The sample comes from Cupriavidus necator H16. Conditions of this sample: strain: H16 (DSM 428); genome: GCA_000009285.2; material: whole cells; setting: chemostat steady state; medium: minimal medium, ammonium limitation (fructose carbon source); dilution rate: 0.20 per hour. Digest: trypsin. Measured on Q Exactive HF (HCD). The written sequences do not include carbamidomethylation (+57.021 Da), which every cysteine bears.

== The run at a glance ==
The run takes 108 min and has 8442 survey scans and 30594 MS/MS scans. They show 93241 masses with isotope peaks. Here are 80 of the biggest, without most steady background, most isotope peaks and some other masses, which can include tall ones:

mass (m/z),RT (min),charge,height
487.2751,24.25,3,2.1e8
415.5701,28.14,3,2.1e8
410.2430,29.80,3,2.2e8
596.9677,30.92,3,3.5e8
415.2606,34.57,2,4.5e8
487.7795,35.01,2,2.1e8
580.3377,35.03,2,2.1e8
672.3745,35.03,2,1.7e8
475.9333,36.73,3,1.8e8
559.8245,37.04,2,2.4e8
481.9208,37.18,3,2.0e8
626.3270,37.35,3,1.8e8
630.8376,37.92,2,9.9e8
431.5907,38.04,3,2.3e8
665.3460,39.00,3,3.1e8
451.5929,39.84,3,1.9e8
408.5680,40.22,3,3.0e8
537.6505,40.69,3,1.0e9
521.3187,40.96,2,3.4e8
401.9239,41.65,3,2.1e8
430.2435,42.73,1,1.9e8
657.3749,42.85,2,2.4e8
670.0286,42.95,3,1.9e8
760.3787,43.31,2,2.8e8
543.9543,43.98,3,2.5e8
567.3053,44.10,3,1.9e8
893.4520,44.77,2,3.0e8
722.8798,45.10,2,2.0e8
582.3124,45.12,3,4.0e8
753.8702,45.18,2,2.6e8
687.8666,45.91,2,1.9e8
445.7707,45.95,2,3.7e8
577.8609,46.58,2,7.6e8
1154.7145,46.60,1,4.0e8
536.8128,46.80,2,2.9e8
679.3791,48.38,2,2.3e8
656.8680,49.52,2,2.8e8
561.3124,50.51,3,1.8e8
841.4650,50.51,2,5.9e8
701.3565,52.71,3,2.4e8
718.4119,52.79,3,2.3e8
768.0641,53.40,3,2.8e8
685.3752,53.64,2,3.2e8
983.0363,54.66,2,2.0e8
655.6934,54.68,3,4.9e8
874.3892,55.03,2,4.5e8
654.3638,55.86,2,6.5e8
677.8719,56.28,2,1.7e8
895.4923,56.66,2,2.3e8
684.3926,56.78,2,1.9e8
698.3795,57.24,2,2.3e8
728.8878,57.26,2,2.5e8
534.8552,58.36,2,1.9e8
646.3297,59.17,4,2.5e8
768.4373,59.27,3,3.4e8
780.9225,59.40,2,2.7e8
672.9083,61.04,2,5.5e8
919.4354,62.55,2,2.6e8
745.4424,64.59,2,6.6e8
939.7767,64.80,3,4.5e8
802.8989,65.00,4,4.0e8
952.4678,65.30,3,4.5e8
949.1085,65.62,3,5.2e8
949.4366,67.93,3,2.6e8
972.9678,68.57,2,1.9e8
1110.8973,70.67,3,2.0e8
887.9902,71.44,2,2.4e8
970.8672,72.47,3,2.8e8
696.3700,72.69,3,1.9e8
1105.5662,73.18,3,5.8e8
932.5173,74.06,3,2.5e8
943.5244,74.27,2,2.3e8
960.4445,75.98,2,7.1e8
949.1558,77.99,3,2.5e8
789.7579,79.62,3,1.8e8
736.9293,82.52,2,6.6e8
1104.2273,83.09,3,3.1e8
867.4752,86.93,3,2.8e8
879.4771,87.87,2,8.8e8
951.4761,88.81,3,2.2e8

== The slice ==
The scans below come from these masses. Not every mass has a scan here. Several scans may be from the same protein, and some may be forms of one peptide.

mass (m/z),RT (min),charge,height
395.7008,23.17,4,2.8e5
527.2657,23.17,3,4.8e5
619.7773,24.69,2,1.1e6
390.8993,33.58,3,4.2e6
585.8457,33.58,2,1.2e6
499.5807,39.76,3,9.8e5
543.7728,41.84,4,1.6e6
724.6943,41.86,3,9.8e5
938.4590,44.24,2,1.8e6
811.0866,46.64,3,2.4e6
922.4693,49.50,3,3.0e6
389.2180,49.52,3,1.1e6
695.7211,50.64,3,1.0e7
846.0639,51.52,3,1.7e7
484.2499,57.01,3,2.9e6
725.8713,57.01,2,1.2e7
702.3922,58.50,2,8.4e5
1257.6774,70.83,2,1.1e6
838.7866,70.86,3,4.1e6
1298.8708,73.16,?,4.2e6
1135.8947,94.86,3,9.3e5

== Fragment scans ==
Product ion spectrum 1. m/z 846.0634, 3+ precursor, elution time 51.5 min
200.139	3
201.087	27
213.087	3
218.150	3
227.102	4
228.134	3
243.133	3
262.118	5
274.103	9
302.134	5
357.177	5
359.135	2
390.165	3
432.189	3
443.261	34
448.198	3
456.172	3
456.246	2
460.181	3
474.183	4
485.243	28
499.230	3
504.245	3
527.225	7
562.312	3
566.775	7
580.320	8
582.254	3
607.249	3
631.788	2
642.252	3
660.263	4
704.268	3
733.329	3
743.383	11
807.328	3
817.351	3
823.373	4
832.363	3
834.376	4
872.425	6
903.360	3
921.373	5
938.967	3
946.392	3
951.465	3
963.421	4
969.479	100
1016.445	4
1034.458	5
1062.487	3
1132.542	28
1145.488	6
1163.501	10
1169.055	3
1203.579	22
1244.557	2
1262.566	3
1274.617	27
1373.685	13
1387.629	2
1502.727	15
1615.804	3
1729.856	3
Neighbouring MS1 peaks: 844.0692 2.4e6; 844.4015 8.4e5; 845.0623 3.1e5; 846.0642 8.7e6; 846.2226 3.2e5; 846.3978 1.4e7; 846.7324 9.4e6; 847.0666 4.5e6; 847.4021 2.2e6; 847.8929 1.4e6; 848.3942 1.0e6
Top candidate: AETGDWFNIEVAAYPEYHPQAK (0.99)
Source protein: Methylenetetrahydrofolate reductase (metF, Q0KF23)
Peak identities:
200.139	3	y2-H2O
201.087	27	b2
213.087	3	n/a
218.150	3	y2
227.102	4	internal PE
228.134	3	internal NI
243.133	3	internal IE
262.118	5	internal FN
274.103	9	internal TGD
302.134	5	b3
357.177	5	internal NIE
359.135	2	internal GDW
390.165	3	internal YPE
432.189	3	n/a
443.261	34	y4
448.198	3	internal WFN
456.172	3	b5-H2O
456.246	2	internal NIEV
460.181	3	internal TGDW
474.183	4	b5
485.243	28	y8++
499.230	3	n/a
504.245	3	internal FNIE
527.225	7	internal PEYH
562.312	3	n/a
566.775	7	y9++
580.320	8	y5
582.254	3	n/a
607.249	3	n/a
631.788	2	n/a
642.252	3	b6-H2O
660.263	4	b6
704.268	3	n/a
733.329	3	n/a
743.383	11	y6
807.328	3	b7
817.351	3	n/a
823.373	4	n/a
832.363	3	n/a
834.376	4	n/a
872.425	6	y7
903.360	3	b8-H2O
921.373	5	b8
938.967	3	y16++
946.392	3	n/a
951.465	3	y8-H2O
963.421	4	n/a
969.479	100	y8
1016.445	4	b9-H2O
1034.458	5	b9
1062.487	3	n/a
1132.542	28	y9
1145.488	6	b10-H2O
1163.501	10	b10
1169.055	3	n/a
1203.579	22	y10
1244.557	2	b11-H2O
1262.566	3	b11
1274.617	27	y11
1373.685	13	y12
1387.629	2	b13-NH3
1502.727	15	y13
1615.804	3	y14
1729.856	3	y15

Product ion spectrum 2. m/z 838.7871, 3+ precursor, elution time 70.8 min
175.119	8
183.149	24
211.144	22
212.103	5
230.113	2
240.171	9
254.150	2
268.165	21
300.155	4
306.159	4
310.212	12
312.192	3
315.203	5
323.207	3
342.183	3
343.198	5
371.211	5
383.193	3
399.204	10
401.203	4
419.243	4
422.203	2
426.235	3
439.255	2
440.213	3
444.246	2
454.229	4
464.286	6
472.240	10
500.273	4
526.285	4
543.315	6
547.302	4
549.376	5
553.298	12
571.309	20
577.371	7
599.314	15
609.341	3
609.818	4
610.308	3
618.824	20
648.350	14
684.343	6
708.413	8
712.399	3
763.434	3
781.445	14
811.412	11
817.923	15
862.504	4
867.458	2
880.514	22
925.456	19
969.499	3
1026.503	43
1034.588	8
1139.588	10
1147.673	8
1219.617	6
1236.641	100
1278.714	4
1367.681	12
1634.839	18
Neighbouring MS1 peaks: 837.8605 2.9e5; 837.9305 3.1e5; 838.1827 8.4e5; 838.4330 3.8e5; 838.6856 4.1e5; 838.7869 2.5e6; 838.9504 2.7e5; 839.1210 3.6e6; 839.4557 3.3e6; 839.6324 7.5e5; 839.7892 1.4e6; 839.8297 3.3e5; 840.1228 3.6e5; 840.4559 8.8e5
Top candidate: ATGLEVPIVPGIMPITNYTQLMR (0.99)
Source protein: Methylenetetrahydrofolate reductase (metF, Q0KF23)
Peak identities:
175.119	8	y1
183.149	24	internal PI-CO
211.144	22	internal PI
212.103	5	b3-H2O
230.113	2	b3
240.171	9	n/a
254.150	2	internal VPG
268.165	21	internal PGI
300.155	4	internal GLE
306.159	4	y2
310.212	12	internal VPI
312.192	3	internal PIT
315.203	5	a4
323.207	3	n/a
342.183	3	internal IMP
343.198	5	b4
371.211	5	n/a
383.193	3	n/a
399.204	10	internal PGIM
401.203	4	internal TGLE
419.243	4	y3
422.203	2	n/a
426.235	3	internal PITN
439.255	2	internal LEVP
440.213	3	n/a
444.246	2	a5
454.229	4	b5-H2O
464.286	6	internal PIVPG
472.240	10	b5
500.273	4	n/a
526.285	4	n/a
543.315	6	a6
547.302	4	y4
549.376	5	n/a
553.298	12	b6-H2O
571.309	20	b6
577.371	7	internal PIVPGI
599.314	15	n/a
609.341	3	internal PGIMPI
609.818	4	y10-H2O++
610.308	3	y10-NH3++
618.824	20	y10++
648.350	14	y5
684.343	6	y11++
708.413	8	n/a
712.399	3	n/a
763.434	3	b8-H2O
781.445	14	b8
811.412	11	y6
817.923	15	y14++
862.504	4	b9-H2O
867.458	2	y15++
880.514	22	b9
925.456	19	y7
969.499	3	n/a
1026.503	43	y8
1034.588	8	b11
1139.588	10	y9
1147.673	8	b12
1219.617	6	y10-NH3
1236.641	100	y10
1278.714	4	b13
1367.681	12	y11
1634.839	18	y14

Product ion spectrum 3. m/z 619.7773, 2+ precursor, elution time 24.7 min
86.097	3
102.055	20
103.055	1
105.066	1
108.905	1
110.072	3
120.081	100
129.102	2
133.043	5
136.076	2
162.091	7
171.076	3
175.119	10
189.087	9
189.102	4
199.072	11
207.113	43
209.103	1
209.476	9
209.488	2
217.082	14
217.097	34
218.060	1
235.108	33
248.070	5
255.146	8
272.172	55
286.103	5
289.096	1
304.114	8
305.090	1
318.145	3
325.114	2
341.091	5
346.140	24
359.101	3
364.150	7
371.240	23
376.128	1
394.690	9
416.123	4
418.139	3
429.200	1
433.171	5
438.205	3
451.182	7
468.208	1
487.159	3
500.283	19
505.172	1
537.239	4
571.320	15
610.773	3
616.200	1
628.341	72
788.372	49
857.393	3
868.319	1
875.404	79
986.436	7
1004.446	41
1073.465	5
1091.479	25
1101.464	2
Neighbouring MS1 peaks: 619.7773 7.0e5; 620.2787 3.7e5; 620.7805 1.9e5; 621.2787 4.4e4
Top candidate: FSESCGAEVPR (0.99)
Source protein: Methylenetetrahydrofolate reductase (metF, Q0KF23)
Peak identities:
86.097	3	n/a
102.055	20	immonium E
103.055	1	n/a
105.066	1	n/a
108.905	1	n/a
110.072	3	n/a
120.081	100	immonium F
129.102	2	n/a
133.043	5	immonium C(cam)
136.076	2	n/a
162.091	7	n/a
171.076	3	n/a
175.119	10	y1
189.087	9	internal SE-CO
189.102	4	n/a
199.072	11	internal SE-H2O
207.113	43	a2
209.103	1	n/a
209.476	9	n/a
209.488	2	n/a
217.082	14	internal SE
217.097	34	b2-H2O
218.060	1	internal CG
235.108	33	b2
248.070	5	internal SC
255.146	8	y2-NH3
272.172	55	y2
286.103	5	internal SES-H2O
289.096	1	internal CGA
304.114	8	internal SES
305.090	1	internal SCG
318.145	3	n/a
325.114	2	n/a
341.091	5	n/a
346.140	24	b3-H2O
359.101	3	n/a
364.150	7	b3
371.240	23	y3
376.128	1	internal SCGA
394.690	9	y7++
416.123	4	n/a
418.139	3	internal CGAE
429.200	1	y8-H2O++
433.171	5	b4-H2O
438.205	3	y8++
451.182	7	b4
468.208	1	n/a
487.159	3	n/a
500.283	19	y4
505.172	1	n/a
537.239	4	y10-H2O++
571.320	15	y5
610.773	3	p-H2O++
616.200	1	n/a
628.341	72	y6
788.372	49	y7
857.393	3	y8-H2O
868.319	1	b8
875.404	79	y8
986.436	7	y9-H2O
1004.446	41	y9
1073.465	5	y10-H2O
1091.479	25	y10
1101.464	2	n/a

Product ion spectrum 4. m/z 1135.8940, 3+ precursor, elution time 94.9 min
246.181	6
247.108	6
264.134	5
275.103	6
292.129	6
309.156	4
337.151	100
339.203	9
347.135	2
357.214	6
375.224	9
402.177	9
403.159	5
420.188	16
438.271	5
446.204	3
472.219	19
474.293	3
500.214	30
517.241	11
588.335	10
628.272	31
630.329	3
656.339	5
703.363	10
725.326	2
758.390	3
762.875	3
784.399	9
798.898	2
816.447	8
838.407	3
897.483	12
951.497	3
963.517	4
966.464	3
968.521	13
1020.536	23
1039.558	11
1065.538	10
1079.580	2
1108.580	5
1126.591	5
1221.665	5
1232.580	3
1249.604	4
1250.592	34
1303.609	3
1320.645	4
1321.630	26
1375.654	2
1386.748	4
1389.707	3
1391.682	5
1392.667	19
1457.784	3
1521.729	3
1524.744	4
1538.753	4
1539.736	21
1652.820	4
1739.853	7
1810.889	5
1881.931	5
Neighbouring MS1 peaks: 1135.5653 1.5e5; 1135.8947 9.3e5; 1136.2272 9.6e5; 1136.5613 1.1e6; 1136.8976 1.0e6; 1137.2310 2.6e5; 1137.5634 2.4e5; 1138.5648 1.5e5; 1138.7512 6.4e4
Top candidate: no confident match

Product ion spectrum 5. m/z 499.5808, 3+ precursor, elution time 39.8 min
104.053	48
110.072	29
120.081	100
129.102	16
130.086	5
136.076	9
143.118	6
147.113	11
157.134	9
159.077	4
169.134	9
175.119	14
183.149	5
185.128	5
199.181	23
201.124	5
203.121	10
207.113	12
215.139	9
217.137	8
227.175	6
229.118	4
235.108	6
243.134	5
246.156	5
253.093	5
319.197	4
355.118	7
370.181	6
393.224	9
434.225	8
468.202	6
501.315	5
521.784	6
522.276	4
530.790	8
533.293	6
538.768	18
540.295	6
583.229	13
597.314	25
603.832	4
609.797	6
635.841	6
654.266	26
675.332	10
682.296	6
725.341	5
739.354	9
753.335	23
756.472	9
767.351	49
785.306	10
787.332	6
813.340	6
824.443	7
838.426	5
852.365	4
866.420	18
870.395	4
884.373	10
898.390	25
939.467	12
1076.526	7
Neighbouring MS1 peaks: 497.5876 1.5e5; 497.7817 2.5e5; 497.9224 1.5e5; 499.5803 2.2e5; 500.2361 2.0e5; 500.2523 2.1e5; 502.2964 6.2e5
Top candidate: FSSVHDNIGFFAR (0.99)
Source protein: Methyltransferase (H16_A2613, Q0K8H6)
Peak identities:
104.053	48	n/a
110.072	29	immonium H
120.081	100	immonium F
129.102	16	n/a
130.086	5	n/a
136.076	9	n/a
143.118	6	n/a
147.113	11	n/a
157.134	9	n/a
159.077	4	n/a
169.134	9	n/a
175.119	14	y1
183.149	5	n/a
185.128	5	n/a
199.181	23	n/a
201.124	5	n/a
203.121	10	n/a
207.113	12	a2
215.139	9	n/a
217.137	8	n/a
227.175	6	n/a
229.118	4	n/a
235.108	6	b2
243.134	5	n/a
246.156	5	y2
253.093	5	n/a
319.197	4	n/a
355.118	7	n/a
370.181	6	n/a
393.224	9	y3
434.225	8	n/a
468.202	6	n/a
501.315	5	n/a
521.784	6	n/a
522.276	4	n/a
530.790	8	n/a
533.293	6	n/a
538.768	18	y9++
540.295	6	y4
583.229	13	n/a
597.314	25	y5
603.832	4	n/a
609.797	6	n/a
635.841	6	n/a
654.266	26	n/a
675.332	10	y12++
682.296	6	n/a
725.341	5	n/a
739.354	9	n/a
753.335	23	n/a
756.472	9	n/a
767.351	49	n/a
785.306	10	n/a
787.332	6	b7
813.340	6	n/a
824.443	7	y7
838.426	5	n/a
852.365	4	n/a
866.420	18	n/a
870.395	4	n/a
884.373	10	n/a
898.390	25	n/a
939.467	12	y8
1076.526	7	y9

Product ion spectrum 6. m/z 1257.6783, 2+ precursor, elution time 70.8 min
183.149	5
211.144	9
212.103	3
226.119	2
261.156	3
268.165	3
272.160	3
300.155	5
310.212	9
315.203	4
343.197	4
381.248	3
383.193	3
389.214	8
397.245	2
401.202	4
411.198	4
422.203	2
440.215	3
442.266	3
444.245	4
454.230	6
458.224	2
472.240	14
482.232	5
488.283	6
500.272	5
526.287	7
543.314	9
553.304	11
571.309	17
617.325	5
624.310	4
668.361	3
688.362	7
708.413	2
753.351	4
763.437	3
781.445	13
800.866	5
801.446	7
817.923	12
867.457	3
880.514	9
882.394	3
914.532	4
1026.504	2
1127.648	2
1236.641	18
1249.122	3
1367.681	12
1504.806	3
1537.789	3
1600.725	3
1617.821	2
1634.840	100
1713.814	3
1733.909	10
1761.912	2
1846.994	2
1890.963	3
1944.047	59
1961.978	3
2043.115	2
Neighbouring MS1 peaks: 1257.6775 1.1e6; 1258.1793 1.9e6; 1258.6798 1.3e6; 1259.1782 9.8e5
The same neutral mass as scan 2, in a different charge state and at about the same time. The peaks in common include that scan's b8, b9, y8, y10, y11, y14, y14++ and y15++.
Top candidate: ATGLEVPIVPGIMPITNYTQLMR (0.90)
Source protein: Methylenetetrahydrofolate reductase (metF, Q0KF23)
Peak identities:
183.149	5	internal PI-CO
211.144	9	internal PI
212.103	3	b3-H2O
226.119	2	n/a
261.156	3	n/a
268.165	3	internal PGI
272.160	3	internal TGL
300.155	5	internal GLE
310.212	9	internal VPI
315.203	4	a4
343.197	4	b4
381.248	3	n/a
383.193	3	n/a
389.214	8	n/a
397.245	2	n/a
401.202	4	internal TGLE
411.198	4	n/a
422.203	2	n/a
440.215	3	n/a
442.266	3	n/a
444.245	4	a5
454.230	6	b5-H2O
458.224	2	n/a
472.240	14	b5
482.232	5	n/a
488.283	6	n/a
500.272	5	n/a
526.287	7	n/a
543.314	9	a6
553.304	11	b6-H2O
571.309	17	b6
617.325	5	n/a
624.310	4	n/a
668.361	3	b7
688.362	7	n/a
708.413	2	n/a
753.351	4	n/a
763.437	3	b8-H2O
781.445	13	b8
800.866	5	n/a
801.446	7	n/a
817.923	12	y14++
867.457	3	y15++
880.514	9	b9
882.394	3	n/a
914.532	4	n/a
1026.504	2	y8
1127.648	2	n/a
1236.641	18	y10
1249.122	3	n/a
1367.681	12	y11
1504.806	3	n/a
1537.789	3	y13
1600.725	3	n/a
1617.821	2	y14-NH3
1634.840	100	y14
1713.814	3	n/a
1733.909	10	y15
1761.912	2	n/a
1846.994	2	y16
1890.963	3	n/a
1944.047	59	y17
1961.978	3	n/a
2043.115	2	y18

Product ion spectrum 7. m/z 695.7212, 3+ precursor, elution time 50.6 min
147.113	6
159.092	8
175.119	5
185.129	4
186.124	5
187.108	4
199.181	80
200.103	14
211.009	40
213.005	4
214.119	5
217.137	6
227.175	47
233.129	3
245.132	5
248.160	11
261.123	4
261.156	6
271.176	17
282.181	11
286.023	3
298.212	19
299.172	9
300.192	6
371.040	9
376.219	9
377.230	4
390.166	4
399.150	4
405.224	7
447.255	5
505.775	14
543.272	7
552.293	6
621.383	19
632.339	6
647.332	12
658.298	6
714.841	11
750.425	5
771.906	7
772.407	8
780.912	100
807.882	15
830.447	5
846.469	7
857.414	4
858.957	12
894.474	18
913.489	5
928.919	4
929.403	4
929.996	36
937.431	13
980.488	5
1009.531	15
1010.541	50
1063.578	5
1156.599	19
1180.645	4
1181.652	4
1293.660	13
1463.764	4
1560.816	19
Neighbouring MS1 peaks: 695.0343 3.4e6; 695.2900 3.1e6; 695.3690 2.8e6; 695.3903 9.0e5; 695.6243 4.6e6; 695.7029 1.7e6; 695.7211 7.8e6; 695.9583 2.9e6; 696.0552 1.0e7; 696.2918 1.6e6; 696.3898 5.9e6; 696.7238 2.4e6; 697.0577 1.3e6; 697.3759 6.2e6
Top candidate: LLAAGVPGLHFYTLNAAGATK (0.99)
Source protein: Methylenetetrahydrofolate reductase (metF, Q0KF23)
Peak identities:
147.113	6	y1
159.092	8	n/a
175.119	5	n/a
185.129	4	internal LA
186.124	5	n/a
187.108	4	n/a
199.181	80	a2
200.103	14	internal AAG
211.009	40	n/a
213.005	4	n/a
214.119	5	n/a
217.137	6	n/a
227.175	47	b2
233.129	3	n/a
245.132	5	n/a
248.160	11	y2
261.123	4	n/a
261.156	6	n/a
271.176	17	n/a
282.181	11	n/a
286.023	3	n/a
298.212	19	b3
299.172	9	internal LNA
300.192	6	n/a
371.040	9	n/a
376.219	9	y4
377.230	4	n/a
390.166	4	n/a
399.150	4	n/a
405.224	7	internal PGLH
447.255	5	y5
505.775	14	n/a
543.272	7	n/a
552.293	6	internal PGLHF
621.383	19	n/a
632.339	6	y7
647.332	12	y12++
658.298	6	n/a
714.841	11	n/a
750.425	5	n/a
771.906	7	y15-H2O++
772.407	8	y15-H2O++ iso1
780.912	100	y15++
807.882	15	n/a
830.447	5	y16++
846.469	7	y9
857.414	4	n/a
858.957	12	y17++
894.474	18	y18++
913.489	5	n/a
928.919	4	n/a
929.403	4	n/a
929.996	36	y19++
937.431	13	n/a
980.488	5	n/a
1009.531	15	y10
1010.541	50	n/a
1063.578	5	n/a
1156.599	19	y11
1180.645	4	n/a
1181.652	4	n/a
1293.660	13	y12
1463.764	4	y14
1560.816	19	y15
Likely co-fragmented peptide: VSIMLEETGLPYEPHLVR, charge 3, m/z 695.03; its peaks: y1 175.119, b2 187.108, b3 300.192, y5 621.383, y6 750.425, y7 913.489, y8 1010.541, y10 1180.645

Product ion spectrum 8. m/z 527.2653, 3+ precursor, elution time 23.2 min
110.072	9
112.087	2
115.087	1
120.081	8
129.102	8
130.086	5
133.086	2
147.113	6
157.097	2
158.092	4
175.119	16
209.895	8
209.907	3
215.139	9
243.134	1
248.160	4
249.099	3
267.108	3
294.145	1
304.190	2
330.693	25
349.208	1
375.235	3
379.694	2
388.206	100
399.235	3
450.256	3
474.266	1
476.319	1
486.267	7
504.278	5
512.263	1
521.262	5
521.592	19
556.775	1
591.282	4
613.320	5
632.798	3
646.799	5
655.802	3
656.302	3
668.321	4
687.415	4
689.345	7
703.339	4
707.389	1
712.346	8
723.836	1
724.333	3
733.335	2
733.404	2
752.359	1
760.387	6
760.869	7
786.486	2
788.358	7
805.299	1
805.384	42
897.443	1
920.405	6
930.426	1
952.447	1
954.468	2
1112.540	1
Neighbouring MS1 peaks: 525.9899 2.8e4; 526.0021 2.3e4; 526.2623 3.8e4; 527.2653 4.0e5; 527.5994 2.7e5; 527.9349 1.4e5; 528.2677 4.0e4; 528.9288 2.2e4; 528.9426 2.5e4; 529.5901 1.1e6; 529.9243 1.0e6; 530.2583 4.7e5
Top candidate: RLESFGDDRESIR (0.99)
Source protein: Methylenetetrahydrofolate reductase (metF, Q0KF23)
Peak identities:
110.072	9	n/a
112.087	2	immonium R-NH3
115.087	1	n/a
120.081	8	immonium F
129.102	8	n/a
130.086	5	n/a
133.086	2	n/a
147.113	6	n/a
157.097	2	n/a
158.092	4	y1-NH3
175.119	16	y1
209.895	8	n/a
209.907	3	n/a
215.139	9	internal LE-CO
243.134	1	internal LE
248.160	4	n/a
249.099	3	n/a
267.108	3	n/a
294.145	1	n/a
304.190	2	n/a
330.693	25	y5++
349.208	1	n/a
375.235	3	y3
379.694	2	y6-NH3++
388.206	100	y6++
399.235	3	b3
450.256	3	n/a
474.266	1	n/a
476.319	1	n/a
486.267	7	b4
504.278	5	y4
512.263	1	n/a
521.262	5	p-H2O+++
521.592	19	p-NH3+++
556.775	1	n/a
591.282	4	y10++
613.320	5	n/a
632.798	3	n/a
646.799	5	b11++
655.802	3	y11++
656.302	3	y11++ iso1
668.321	4	n/a
687.415	4	n/a
689.345	7	n/a
703.339	4	b12++
707.389	1	n/a
712.346	8	y12++
723.836	1	n/a
724.333	3	n/a
733.335	2	n/a
733.404	2	n/a
752.359	1	n/a
760.387	6	n/a
760.869	7	n/a
786.486	2	n/a
788.358	7	b7-NH3
805.299	1	n/a
805.384	42	b7
897.443	1	n/a
920.405	6	b8
930.426	1	y8-NH3
952.447	1	n/a
954.468	2	n/a
1112.540	1	n/a

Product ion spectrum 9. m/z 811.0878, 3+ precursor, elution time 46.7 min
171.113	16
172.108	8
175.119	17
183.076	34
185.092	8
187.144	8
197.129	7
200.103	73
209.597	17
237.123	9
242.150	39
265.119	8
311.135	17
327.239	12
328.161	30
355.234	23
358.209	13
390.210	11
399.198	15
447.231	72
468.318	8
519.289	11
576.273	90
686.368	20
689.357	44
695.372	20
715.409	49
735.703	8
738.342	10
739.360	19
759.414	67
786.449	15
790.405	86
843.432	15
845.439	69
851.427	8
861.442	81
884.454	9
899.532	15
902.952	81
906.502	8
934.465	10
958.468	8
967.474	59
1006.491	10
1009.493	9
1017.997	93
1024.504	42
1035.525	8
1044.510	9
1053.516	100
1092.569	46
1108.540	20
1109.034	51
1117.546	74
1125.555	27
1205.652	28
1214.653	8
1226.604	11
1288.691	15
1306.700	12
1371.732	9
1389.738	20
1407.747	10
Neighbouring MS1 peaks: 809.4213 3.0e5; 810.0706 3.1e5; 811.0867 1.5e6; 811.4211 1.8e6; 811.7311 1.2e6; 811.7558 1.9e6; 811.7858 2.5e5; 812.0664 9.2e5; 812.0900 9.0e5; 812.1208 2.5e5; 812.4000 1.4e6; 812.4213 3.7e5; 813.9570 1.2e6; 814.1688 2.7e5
Top candidate: GIAILATHEGELTTYATIEGGSAR (0.99)
Source protein: 4-hydroxybutyrate dehydrogenase (gbd, Q59104)
Peak identities:
171.113	16	b2
172.108	8	n/a
175.119	17	y1
183.076	34	n/a
185.092	8	n/a
187.144	8	n/a
197.129	7	n/a
200.103	73	n/a
209.597	17	n/a
237.123	9	internal TY-CO
242.150	39	b3
265.119	8	internal TY
311.135	17	n/a
327.239	12	a4
328.161	30	n/a
355.234	23	b4
358.209	13	n/a
390.210	11	y4
399.198	15	n/a
447.231	72	y5
468.318	8	b5
519.289	11	n/a
576.273	90	y6
686.368	20	n/a
689.357	44	y7
695.372	20	b14-H2O++
715.409	49	n/a
735.703	8	n/a
738.342	10	n/a
739.360	19	n/a
759.414	67	n/a
786.449	15	n/a
790.405	86	y8
843.432	15	y9-H2O
845.439	69	n/a
851.427	8	n/a
861.442	81	y9
884.454	9	n/a
899.532	15	n/a
902.952	81	n/a
906.502	8	b9
934.465	10	n/a
958.468	8	n/a
967.474	59	n/a
1006.491	10	y10-H2O
1009.493	9	n/a
1017.997	93	n/a
1024.504	42	y10
1035.525	8	n/a
1044.510	9	n/a
1053.516	100	n/a
1092.569	46	b11
1108.540	20	n/a
1109.034	51	n/a
1117.546	74	n/a
1125.555	27	y11
1205.652	28	b12
1214.653	8	n/a
1226.604	11	y12
1288.691	15	b13-H2O
1306.700	12	b13
1371.732	9	n/a
1389.738	20	b14-H2O
1407.747	10	b14

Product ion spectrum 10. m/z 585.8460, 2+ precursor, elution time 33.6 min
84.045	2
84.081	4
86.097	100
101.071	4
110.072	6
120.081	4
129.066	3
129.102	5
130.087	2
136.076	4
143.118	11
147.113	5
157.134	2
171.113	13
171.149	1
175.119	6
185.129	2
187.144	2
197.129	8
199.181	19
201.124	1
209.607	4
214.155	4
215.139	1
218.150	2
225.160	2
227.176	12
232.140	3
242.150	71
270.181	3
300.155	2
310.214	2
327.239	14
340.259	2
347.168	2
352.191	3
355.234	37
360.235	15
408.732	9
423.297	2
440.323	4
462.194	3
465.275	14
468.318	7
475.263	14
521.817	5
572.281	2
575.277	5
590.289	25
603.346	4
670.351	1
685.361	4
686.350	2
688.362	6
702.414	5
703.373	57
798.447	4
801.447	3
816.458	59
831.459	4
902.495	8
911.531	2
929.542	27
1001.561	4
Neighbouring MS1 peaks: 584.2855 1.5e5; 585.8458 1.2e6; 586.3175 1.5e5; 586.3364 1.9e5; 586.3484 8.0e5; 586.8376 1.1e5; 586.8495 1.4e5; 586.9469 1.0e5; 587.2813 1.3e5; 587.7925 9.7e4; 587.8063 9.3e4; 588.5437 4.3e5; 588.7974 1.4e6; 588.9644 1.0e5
Top candidate: GAIIILDDGRK (0.99)
Source protein: 4-hydroxybutyrate dehydrogenase (gbd, Q59104)
Peak identities:
84.045	2	n/a
84.081	4	immonium K-NH3
86.097	100	immonium L/I
101.071	4	a2
110.072	6	n/a
120.081	4	n/a
129.066	3	b2
129.102	5	y1-H2O
130.087	2	y1-NH3
136.076	4	n/a
143.118	11	n/a
147.113	5	y1
157.134	2	internal AI-CO
171.113	13	n/a
171.149	1	n/a
175.119	6	n/a
185.129	2	internal AI
187.144	2	n/a
197.129	8	n/a
199.181	19	internal II-CO
201.124	1	n/a
209.607	4	n/a
214.155	4	a3
215.139	1	n/a
218.150	2	n/a
225.160	2	n/a
227.176	12	internal II
232.140	3	n/a
242.150	71	b3
270.181	3	n/a
300.155	2	n/a
310.214	2	n/a
327.239	14	a4
340.259	2	internal III
347.168	2	n/a
352.191	3	y6++
355.234	37	b4
360.235	15	y3
408.732	9	y7++
423.297	2	n/a
440.323	4	a5
462.194	3	n/a
465.275	14	y8++
468.318	7	b5
475.263	14	y4
521.817	5	y9++
572.281	2	y5-H2O
575.277	5	n/a
590.289	25	y5
603.346	4	n/a
670.351	1	n/a
685.361	4	y6-H2O
686.350	2	y6-NH3
688.362	6	n/a
702.414	5	n/a
703.373	57	y6
798.447	4	y7-H2O
801.447	3	n/a
816.458	59	y7
831.459	4	n/a
902.495	8	n/a
911.531	2	y8-H2O
929.542	27	y8
1001.561	4	n/a

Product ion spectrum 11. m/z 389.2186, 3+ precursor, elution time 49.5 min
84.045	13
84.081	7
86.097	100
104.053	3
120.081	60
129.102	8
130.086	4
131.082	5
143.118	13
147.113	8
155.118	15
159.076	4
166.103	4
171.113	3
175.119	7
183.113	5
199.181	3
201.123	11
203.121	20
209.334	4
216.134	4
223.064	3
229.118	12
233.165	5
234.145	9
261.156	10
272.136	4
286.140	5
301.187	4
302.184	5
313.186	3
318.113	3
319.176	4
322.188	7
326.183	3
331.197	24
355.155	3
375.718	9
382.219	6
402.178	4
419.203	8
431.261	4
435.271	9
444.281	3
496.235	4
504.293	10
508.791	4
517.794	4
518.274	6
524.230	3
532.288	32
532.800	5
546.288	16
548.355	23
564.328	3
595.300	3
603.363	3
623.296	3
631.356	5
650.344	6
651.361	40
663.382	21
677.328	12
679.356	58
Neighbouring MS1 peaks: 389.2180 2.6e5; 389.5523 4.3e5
Top candidate: not identified

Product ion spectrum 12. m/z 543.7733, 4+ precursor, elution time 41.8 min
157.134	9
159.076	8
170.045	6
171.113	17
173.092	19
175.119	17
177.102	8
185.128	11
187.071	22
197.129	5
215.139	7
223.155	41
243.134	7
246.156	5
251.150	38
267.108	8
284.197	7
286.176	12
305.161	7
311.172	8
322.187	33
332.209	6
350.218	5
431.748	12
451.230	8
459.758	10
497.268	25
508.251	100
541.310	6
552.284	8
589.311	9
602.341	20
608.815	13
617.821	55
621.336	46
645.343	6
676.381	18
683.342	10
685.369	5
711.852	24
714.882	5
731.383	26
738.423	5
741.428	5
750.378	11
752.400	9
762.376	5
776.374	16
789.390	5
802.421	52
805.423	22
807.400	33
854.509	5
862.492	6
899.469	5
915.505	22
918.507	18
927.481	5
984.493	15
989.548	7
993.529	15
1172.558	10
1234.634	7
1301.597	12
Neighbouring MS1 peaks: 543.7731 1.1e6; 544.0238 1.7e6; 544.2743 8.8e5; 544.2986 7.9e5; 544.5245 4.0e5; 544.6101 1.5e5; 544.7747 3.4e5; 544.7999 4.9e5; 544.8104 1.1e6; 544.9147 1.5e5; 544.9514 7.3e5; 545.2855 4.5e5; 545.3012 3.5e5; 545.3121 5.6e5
Top candidate: HIVALRGDMPSGMGEIGEFR (0.99)
Source protein: Methylenetetrahydrofolate reductase (metF, Q0KF23)
Peak identities:
157.134	9	internal AL-CO
159.076	8	internal GE-CO
170.045	6	n/a
171.113	17	internal VA
173.092	19	n/a
175.119	17	y1
177.102	8	n/a
185.128	11	internal AL
187.071	22	internal GE
197.129	5	n/a
215.139	7	internal EI-CO
223.155	41	a2
243.134	7	internal EI
246.156	5	n/a
251.150	38	b2
267.108	8	n/a
284.197	7	internal IVA
286.176	12	n/a
305.161	7	y2-NH3
311.172	8	y5++
322.187	33	y2
332.209	6	b3-H2O
350.218	5	b3
431.748	12	b8++
451.230	8	y3
459.758	10	n/a
497.268	25	b9++
508.251	100	y4
541.310	6	n/a
552.284	8	n/a
589.311	9	b11++
602.341	20	n/a
608.815	13	b12-H2O++
617.821	55	b12++
621.336	46	y5
645.343	6	n/a
676.381	18	n/a
683.342	10	b13++
685.369	5	n/a
711.852	24	b14++
714.882	5	n/a
731.383	26	n/a
738.423	5	n/a
741.428	5	n/a
750.378	11	y6
752.400	9	n/a
762.376	5	n/a
776.374	16	b15++
789.390	5	y7-H2O
802.421	52	n/a
805.423	22	n/a
807.400	33	y7
854.509	5	n/a
862.492	6	b8
899.469	5	n/a
915.505	22	n/a
918.507	18	n/a
927.481	5	n/a
984.493	15	n/a
989.548	7	n/a
993.529	15	b9
1172.558	10	n/a
1234.634	7	b12
1301.597	12	n/a

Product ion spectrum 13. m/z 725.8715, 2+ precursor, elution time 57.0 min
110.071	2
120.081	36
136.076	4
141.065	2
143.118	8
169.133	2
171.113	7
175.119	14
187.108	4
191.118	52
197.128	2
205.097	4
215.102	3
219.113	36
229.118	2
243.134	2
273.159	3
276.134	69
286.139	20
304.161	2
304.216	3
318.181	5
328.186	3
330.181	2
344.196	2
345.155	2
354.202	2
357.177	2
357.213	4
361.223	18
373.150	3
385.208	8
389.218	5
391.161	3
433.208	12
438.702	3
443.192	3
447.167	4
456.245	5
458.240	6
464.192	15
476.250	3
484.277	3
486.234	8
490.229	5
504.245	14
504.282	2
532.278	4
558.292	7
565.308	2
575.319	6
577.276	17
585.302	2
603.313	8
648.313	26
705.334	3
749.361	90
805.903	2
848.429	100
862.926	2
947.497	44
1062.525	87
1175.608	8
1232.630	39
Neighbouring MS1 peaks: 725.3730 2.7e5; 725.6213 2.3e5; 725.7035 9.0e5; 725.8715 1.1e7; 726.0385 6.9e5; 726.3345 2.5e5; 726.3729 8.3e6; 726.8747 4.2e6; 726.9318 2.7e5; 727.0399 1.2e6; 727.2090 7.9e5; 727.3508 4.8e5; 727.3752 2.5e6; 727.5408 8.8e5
Top candidate: AFGLDVVTALCER (0.99)
Source protein: Methylenetetrahydrofolate reductase (metF, Q0KF23)
Peak identities:
110.071	2	n/a
120.081	36	immonium F
136.076	4	n/a
141.065	2	n/a
143.118	8	internal GL-CO
169.133	2	n/a
171.113	7	internal GL
175.119	14	y1
187.108	4	internal DV-CO
191.118	52	a2
197.128	2	n/a
205.097	4	internal FG
215.102	3	internal DV
219.113	36	b2
229.118	2	internal LD
243.134	2	n/a
273.159	3	n/a
276.134	69	b3
286.139	20	internal GLD
304.161	2	y2
304.216	3	n/a
318.181	5	internal FGL
328.186	3	internal LDV
330.181	2	n/a
344.196	2	n/a
345.155	2	n/a
354.202	2	n/a
357.177	2	n/a
357.213	4	n/a
361.223	18	a4
373.150	3	n/a
385.208	8	internal GLDV
389.218	5	b4
391.161	3	n/a
433.208	12	internal FGLD
438.702	3	n/a
443.192	3	n/a
447.167	4	y3-NH3
456.245	5	n/a
458.240	6	n/a
464.192	15	y3
476.250	3	a5
484.277	3	n/a
486.234	8	b5-H2O
490.229	5	n/a
504.245	14	b5
504.282	2	n/a
532.278	4	n/a
558.292	7	n/a
565.308	2	n/a
575.319	6	a6
577.276	17	y4
585.302	2	b6-H2O
603.313	8	b6
648.313	26	y5
705.334	3	n/a
749.361	90	y6
805.903	2	n/a
848.429	100	y7
862.926	2	n/a
947.497	44	y8
1062.525	87	y9
1175.608	8	y10
1232.630	39	y11

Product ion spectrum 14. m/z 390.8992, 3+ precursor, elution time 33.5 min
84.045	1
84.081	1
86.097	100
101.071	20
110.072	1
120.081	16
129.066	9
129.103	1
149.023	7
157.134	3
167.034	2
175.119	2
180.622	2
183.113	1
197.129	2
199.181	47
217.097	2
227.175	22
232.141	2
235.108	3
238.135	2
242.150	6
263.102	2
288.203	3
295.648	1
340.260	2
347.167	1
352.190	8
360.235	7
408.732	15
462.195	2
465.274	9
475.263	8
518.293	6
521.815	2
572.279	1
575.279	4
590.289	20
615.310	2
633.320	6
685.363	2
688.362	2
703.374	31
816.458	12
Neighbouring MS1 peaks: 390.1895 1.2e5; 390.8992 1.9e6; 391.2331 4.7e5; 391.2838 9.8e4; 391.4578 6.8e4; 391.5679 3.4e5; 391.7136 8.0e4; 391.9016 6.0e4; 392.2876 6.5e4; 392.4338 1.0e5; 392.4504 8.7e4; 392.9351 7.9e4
Same neutral mass as scan 10, at another charge and at about the same time. Shared peaks include that scan's y4, y5, y6, y6++, y7, y7++, y8++ and y9++.
Top candidate: GAIIILDDGRK (0.99)
Source protein: 4-hydroxybutyrate dehydrogenase (gbd, Q59104)
Peak identities:
84.045	1	n/a
84.081	1	immonium K-NH3
86.097	100	immonium L/I
101.071	20	a2
110.072	1	n/a
120.081	16	n/a
129.066	9	b2
129.103	1	y1-H2O
149.023	7	n/a
157.134	3	n/a
167.034	2	n/a
175.119	2	n/a
180.622	2	y3++
183.113	1	n/a
197.129	2	n/a
199.181	47	internal II-CO
217.097	2	n/a
227.175	22	internal II
232.141	2	n/a
235.108	3	n/a
238.135	2	y4++
242.150	6	b3
263.102	2	n/a
288.203	3	n/a
295.648	1	y5++
340.260	2	internal III
347.167	1	n/a
352.190	8	y6++
360.235	7	y3
408.732	15	y7++
462.195	2	n/a
465.274	9	y8++
475.263	8	y4
518.293	6	n/a
521.815	2	y9++
572.279	1	y5-H2O
575.279	4	n/a
590.289	20	y5
615.310	2	n/a
633.320	6	n/a
685.363	2	y6-H2O
688.362	2	n/a
703.374	31	y6
816.458	12	y7

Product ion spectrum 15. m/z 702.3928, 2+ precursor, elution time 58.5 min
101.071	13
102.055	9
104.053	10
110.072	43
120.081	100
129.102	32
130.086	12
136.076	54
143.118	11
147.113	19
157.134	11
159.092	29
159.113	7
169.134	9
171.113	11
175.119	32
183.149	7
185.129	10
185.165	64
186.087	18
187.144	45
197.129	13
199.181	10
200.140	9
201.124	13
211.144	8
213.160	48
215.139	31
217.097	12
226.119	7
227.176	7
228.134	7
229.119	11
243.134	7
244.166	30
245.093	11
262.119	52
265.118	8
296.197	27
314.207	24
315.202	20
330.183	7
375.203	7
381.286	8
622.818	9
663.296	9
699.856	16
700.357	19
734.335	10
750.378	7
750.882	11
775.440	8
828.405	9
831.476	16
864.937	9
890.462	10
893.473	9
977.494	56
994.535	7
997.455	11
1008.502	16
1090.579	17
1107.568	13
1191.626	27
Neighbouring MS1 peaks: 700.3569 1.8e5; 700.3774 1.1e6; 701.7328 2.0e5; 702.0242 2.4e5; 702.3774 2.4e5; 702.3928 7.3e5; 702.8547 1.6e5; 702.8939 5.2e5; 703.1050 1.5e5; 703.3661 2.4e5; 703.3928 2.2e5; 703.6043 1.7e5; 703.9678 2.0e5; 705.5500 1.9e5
Top candidate: VLTISDFEALAPK (0.99)
Source protein: Methionine biosynthesis protein MetW (metW, Q0KF57)
Peak identities:
101.071	13	n/a
102.055	9	immonium E
104.053	10	n/a
110.072	43	n/a
120.081	100	immonium F
129.102	32	y1-H2O
130.086	12	y1-NH3
136.076	54	n/a
143.118	11	n/a
147.113	19	y1
157.134	11	n/a
159.092	29	n/a
159.113	7	n/a
169.134	9	n/a
171.113	11	n/a
175.119	32	n/a
183.149	7	n/a
185.129	10	n/a
185.165	64	a2
186.087	18	n/a
187.144	45	n/a
197.129	13	n/a
199.181	10	n/a
200.140	9	n/a
201.124	13	n/a
211.144	8	n/a
213.160	48	b2
215.139	31	n/a
217.097	12	n/a
226.119	7	n/a
227.176	7	n/a
228.134	7	n/a
229.119	11	n/a
243.134	7	n/a
244.166	30	y2
245.093	11	n/a
262.119	52	n/a
265.118	8	n/a
296.197	27	b3-H2O
314.207	24	b3
315.202	20	y3
330.183	7	n/a
375.203	7	n/a
381.286	8	n/a
622.818	9	n/a
663.296	9	n/a
699.856	16	n/a
700.357	19	n/a
734.335	10	n/a
750.378	7	n/a
750.882	11	n/a
775.440	8	y7
828.405	9	n/a
831.476	16	n/a
864.937	9	n/a
890.462	10	y8
893.473	9	n/a
977.494	56	y9
994.535	7	n/a
997.455	11	n/a
1008.502	16	n/a
1090.579	17	y10
1107.568	13	n/a
1191.626	27	y11

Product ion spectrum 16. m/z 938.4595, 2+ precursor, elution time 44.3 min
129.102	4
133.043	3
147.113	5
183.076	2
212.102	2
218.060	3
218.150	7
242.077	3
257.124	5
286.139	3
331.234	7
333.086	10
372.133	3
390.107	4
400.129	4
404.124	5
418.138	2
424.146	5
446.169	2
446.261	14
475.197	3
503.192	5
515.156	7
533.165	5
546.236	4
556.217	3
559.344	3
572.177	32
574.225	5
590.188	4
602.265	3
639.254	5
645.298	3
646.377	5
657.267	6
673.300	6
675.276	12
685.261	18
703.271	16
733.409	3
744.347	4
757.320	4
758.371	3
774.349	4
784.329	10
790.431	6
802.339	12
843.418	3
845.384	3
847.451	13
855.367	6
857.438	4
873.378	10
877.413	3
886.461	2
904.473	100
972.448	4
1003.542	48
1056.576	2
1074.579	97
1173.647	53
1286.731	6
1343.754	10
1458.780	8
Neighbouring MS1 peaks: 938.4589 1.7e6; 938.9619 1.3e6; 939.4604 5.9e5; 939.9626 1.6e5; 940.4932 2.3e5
Top candidate: EAGCDGLVAVGGGSSIDLAK (0.99)
Source protein: 4-hydroxybutyrate dehydrogenase (gbd, Q59104)
Peak identities:
129.102	4	y1-H2O
133.043	3	immonium C(cam)
147.113	5	y1
183.076	2	b2-H2O
212.102	2	n/a
218.060	3	internal GC
218.150	7	y2
242.077	3	n/a
257.124	5	n/a
286.139	3	internal DGL
331.234	7	y3
333.086	10	internal GCD
372.133	3	n/a
390.107	4	internal GCDG
400.129	4	b4-H2O
404.124	5	internal AGCD
418.138	2	b4
424.146	5	n/a
446.169	2	internal CDGL
446.261	14	y4
475.197	3	n/a
503.192	5	n/a
515.156	7	b5-H2O
533.165	5	b5
546.236	4	n/a
556.217	3	n/a
559.344	3	y5
572.177	32	b6-H2O
574.225	5	n/a
590.188	4	b6
602.265	3	n/a
639.254	5	n/a
645.298	3	n/a
646.377	5	y6
657.267	6	n/a
673.300	6	n/a
675.276	12	a7
685.261	18	b7-H2O
703.271	16	b7
733.409	3	y7
744.347	4	n/a
757.320	4	n/a
758.371	3	n/a
774.349	4	a8
784.329	10	b8-H2O
790.431	6	y8
802.339	12	b8
843.418	3	n/a
845.384	3	a9
847.451	13	y9
855.367	6	b9-H2O
857.438	4	n/a
873.378	10	b9
877.413	3	n/a
886.461	2	y10-H2O
904.473	100	y10
972.448	4	b10
1003.542	48	y11
1056.576	2	y12-H2O
1074.579	97	y12
1173.647	53	y13
1286.731	6	y14
1343.754	10	y15
1458.780	8	y16

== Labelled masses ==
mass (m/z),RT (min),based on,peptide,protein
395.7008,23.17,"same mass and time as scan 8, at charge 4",RLESFGDDRESIR,metF
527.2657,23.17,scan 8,RLESFGDDRESIR,metF
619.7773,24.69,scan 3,FSESCGAEVPR,metF
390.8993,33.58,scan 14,GAIIILDDGRK,gbd
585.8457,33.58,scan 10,GAIIILDDGRK,gbd
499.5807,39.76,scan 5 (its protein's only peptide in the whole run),FSSVHDNIGFFAR,Methyltransferase (Q0K8H6) (rests on one peptide)
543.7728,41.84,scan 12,HIVALRGDMPSGMGEIGEFR,metF
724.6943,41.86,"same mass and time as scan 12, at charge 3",HIVALRGDMPSGMGEIGEFR,metF
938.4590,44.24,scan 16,EAGCDGLVAVGGGSSIDLAK,gbd
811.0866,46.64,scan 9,GIAILATHEGELTTYATIEGGSAR,gbd
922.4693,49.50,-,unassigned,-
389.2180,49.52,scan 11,unassigned,-
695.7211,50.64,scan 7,LLAAGVPGLHFYTLNAAGATK,metF
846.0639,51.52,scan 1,AETGDWFNIEVAAYPEYHPQAK,metF
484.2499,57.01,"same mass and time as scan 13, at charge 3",AFGLDVVTALCER,metF
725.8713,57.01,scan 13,AFGLDVVTALCER,metF
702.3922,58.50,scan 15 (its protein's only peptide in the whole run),VLTISDFEALAPK,metW (rests on one peptide)
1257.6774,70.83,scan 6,ATGLEVPIVPGIMPITNYTQLMR,metF
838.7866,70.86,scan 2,ATGLEVPIVPGIMPITNYTQLMR,metF
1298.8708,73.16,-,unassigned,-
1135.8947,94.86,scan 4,unassigned,-

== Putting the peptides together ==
- Scans 1, 2, 3, 6, 7, 8, 12 and 13: 7 peptides of Methylenetetrahydrofolate reductase (metF, Q0KF23). These scans cover residues 93-112, 123-144, 184-217 and 222-268 of its 276 residues.
- Scans 9, 10, 14 and 16: 3 peptides of 4-hydroxybutyrate dehydrogenase (gbd, Q59104). These scans cover residues 82-125 and 149-159 of its 382 residues.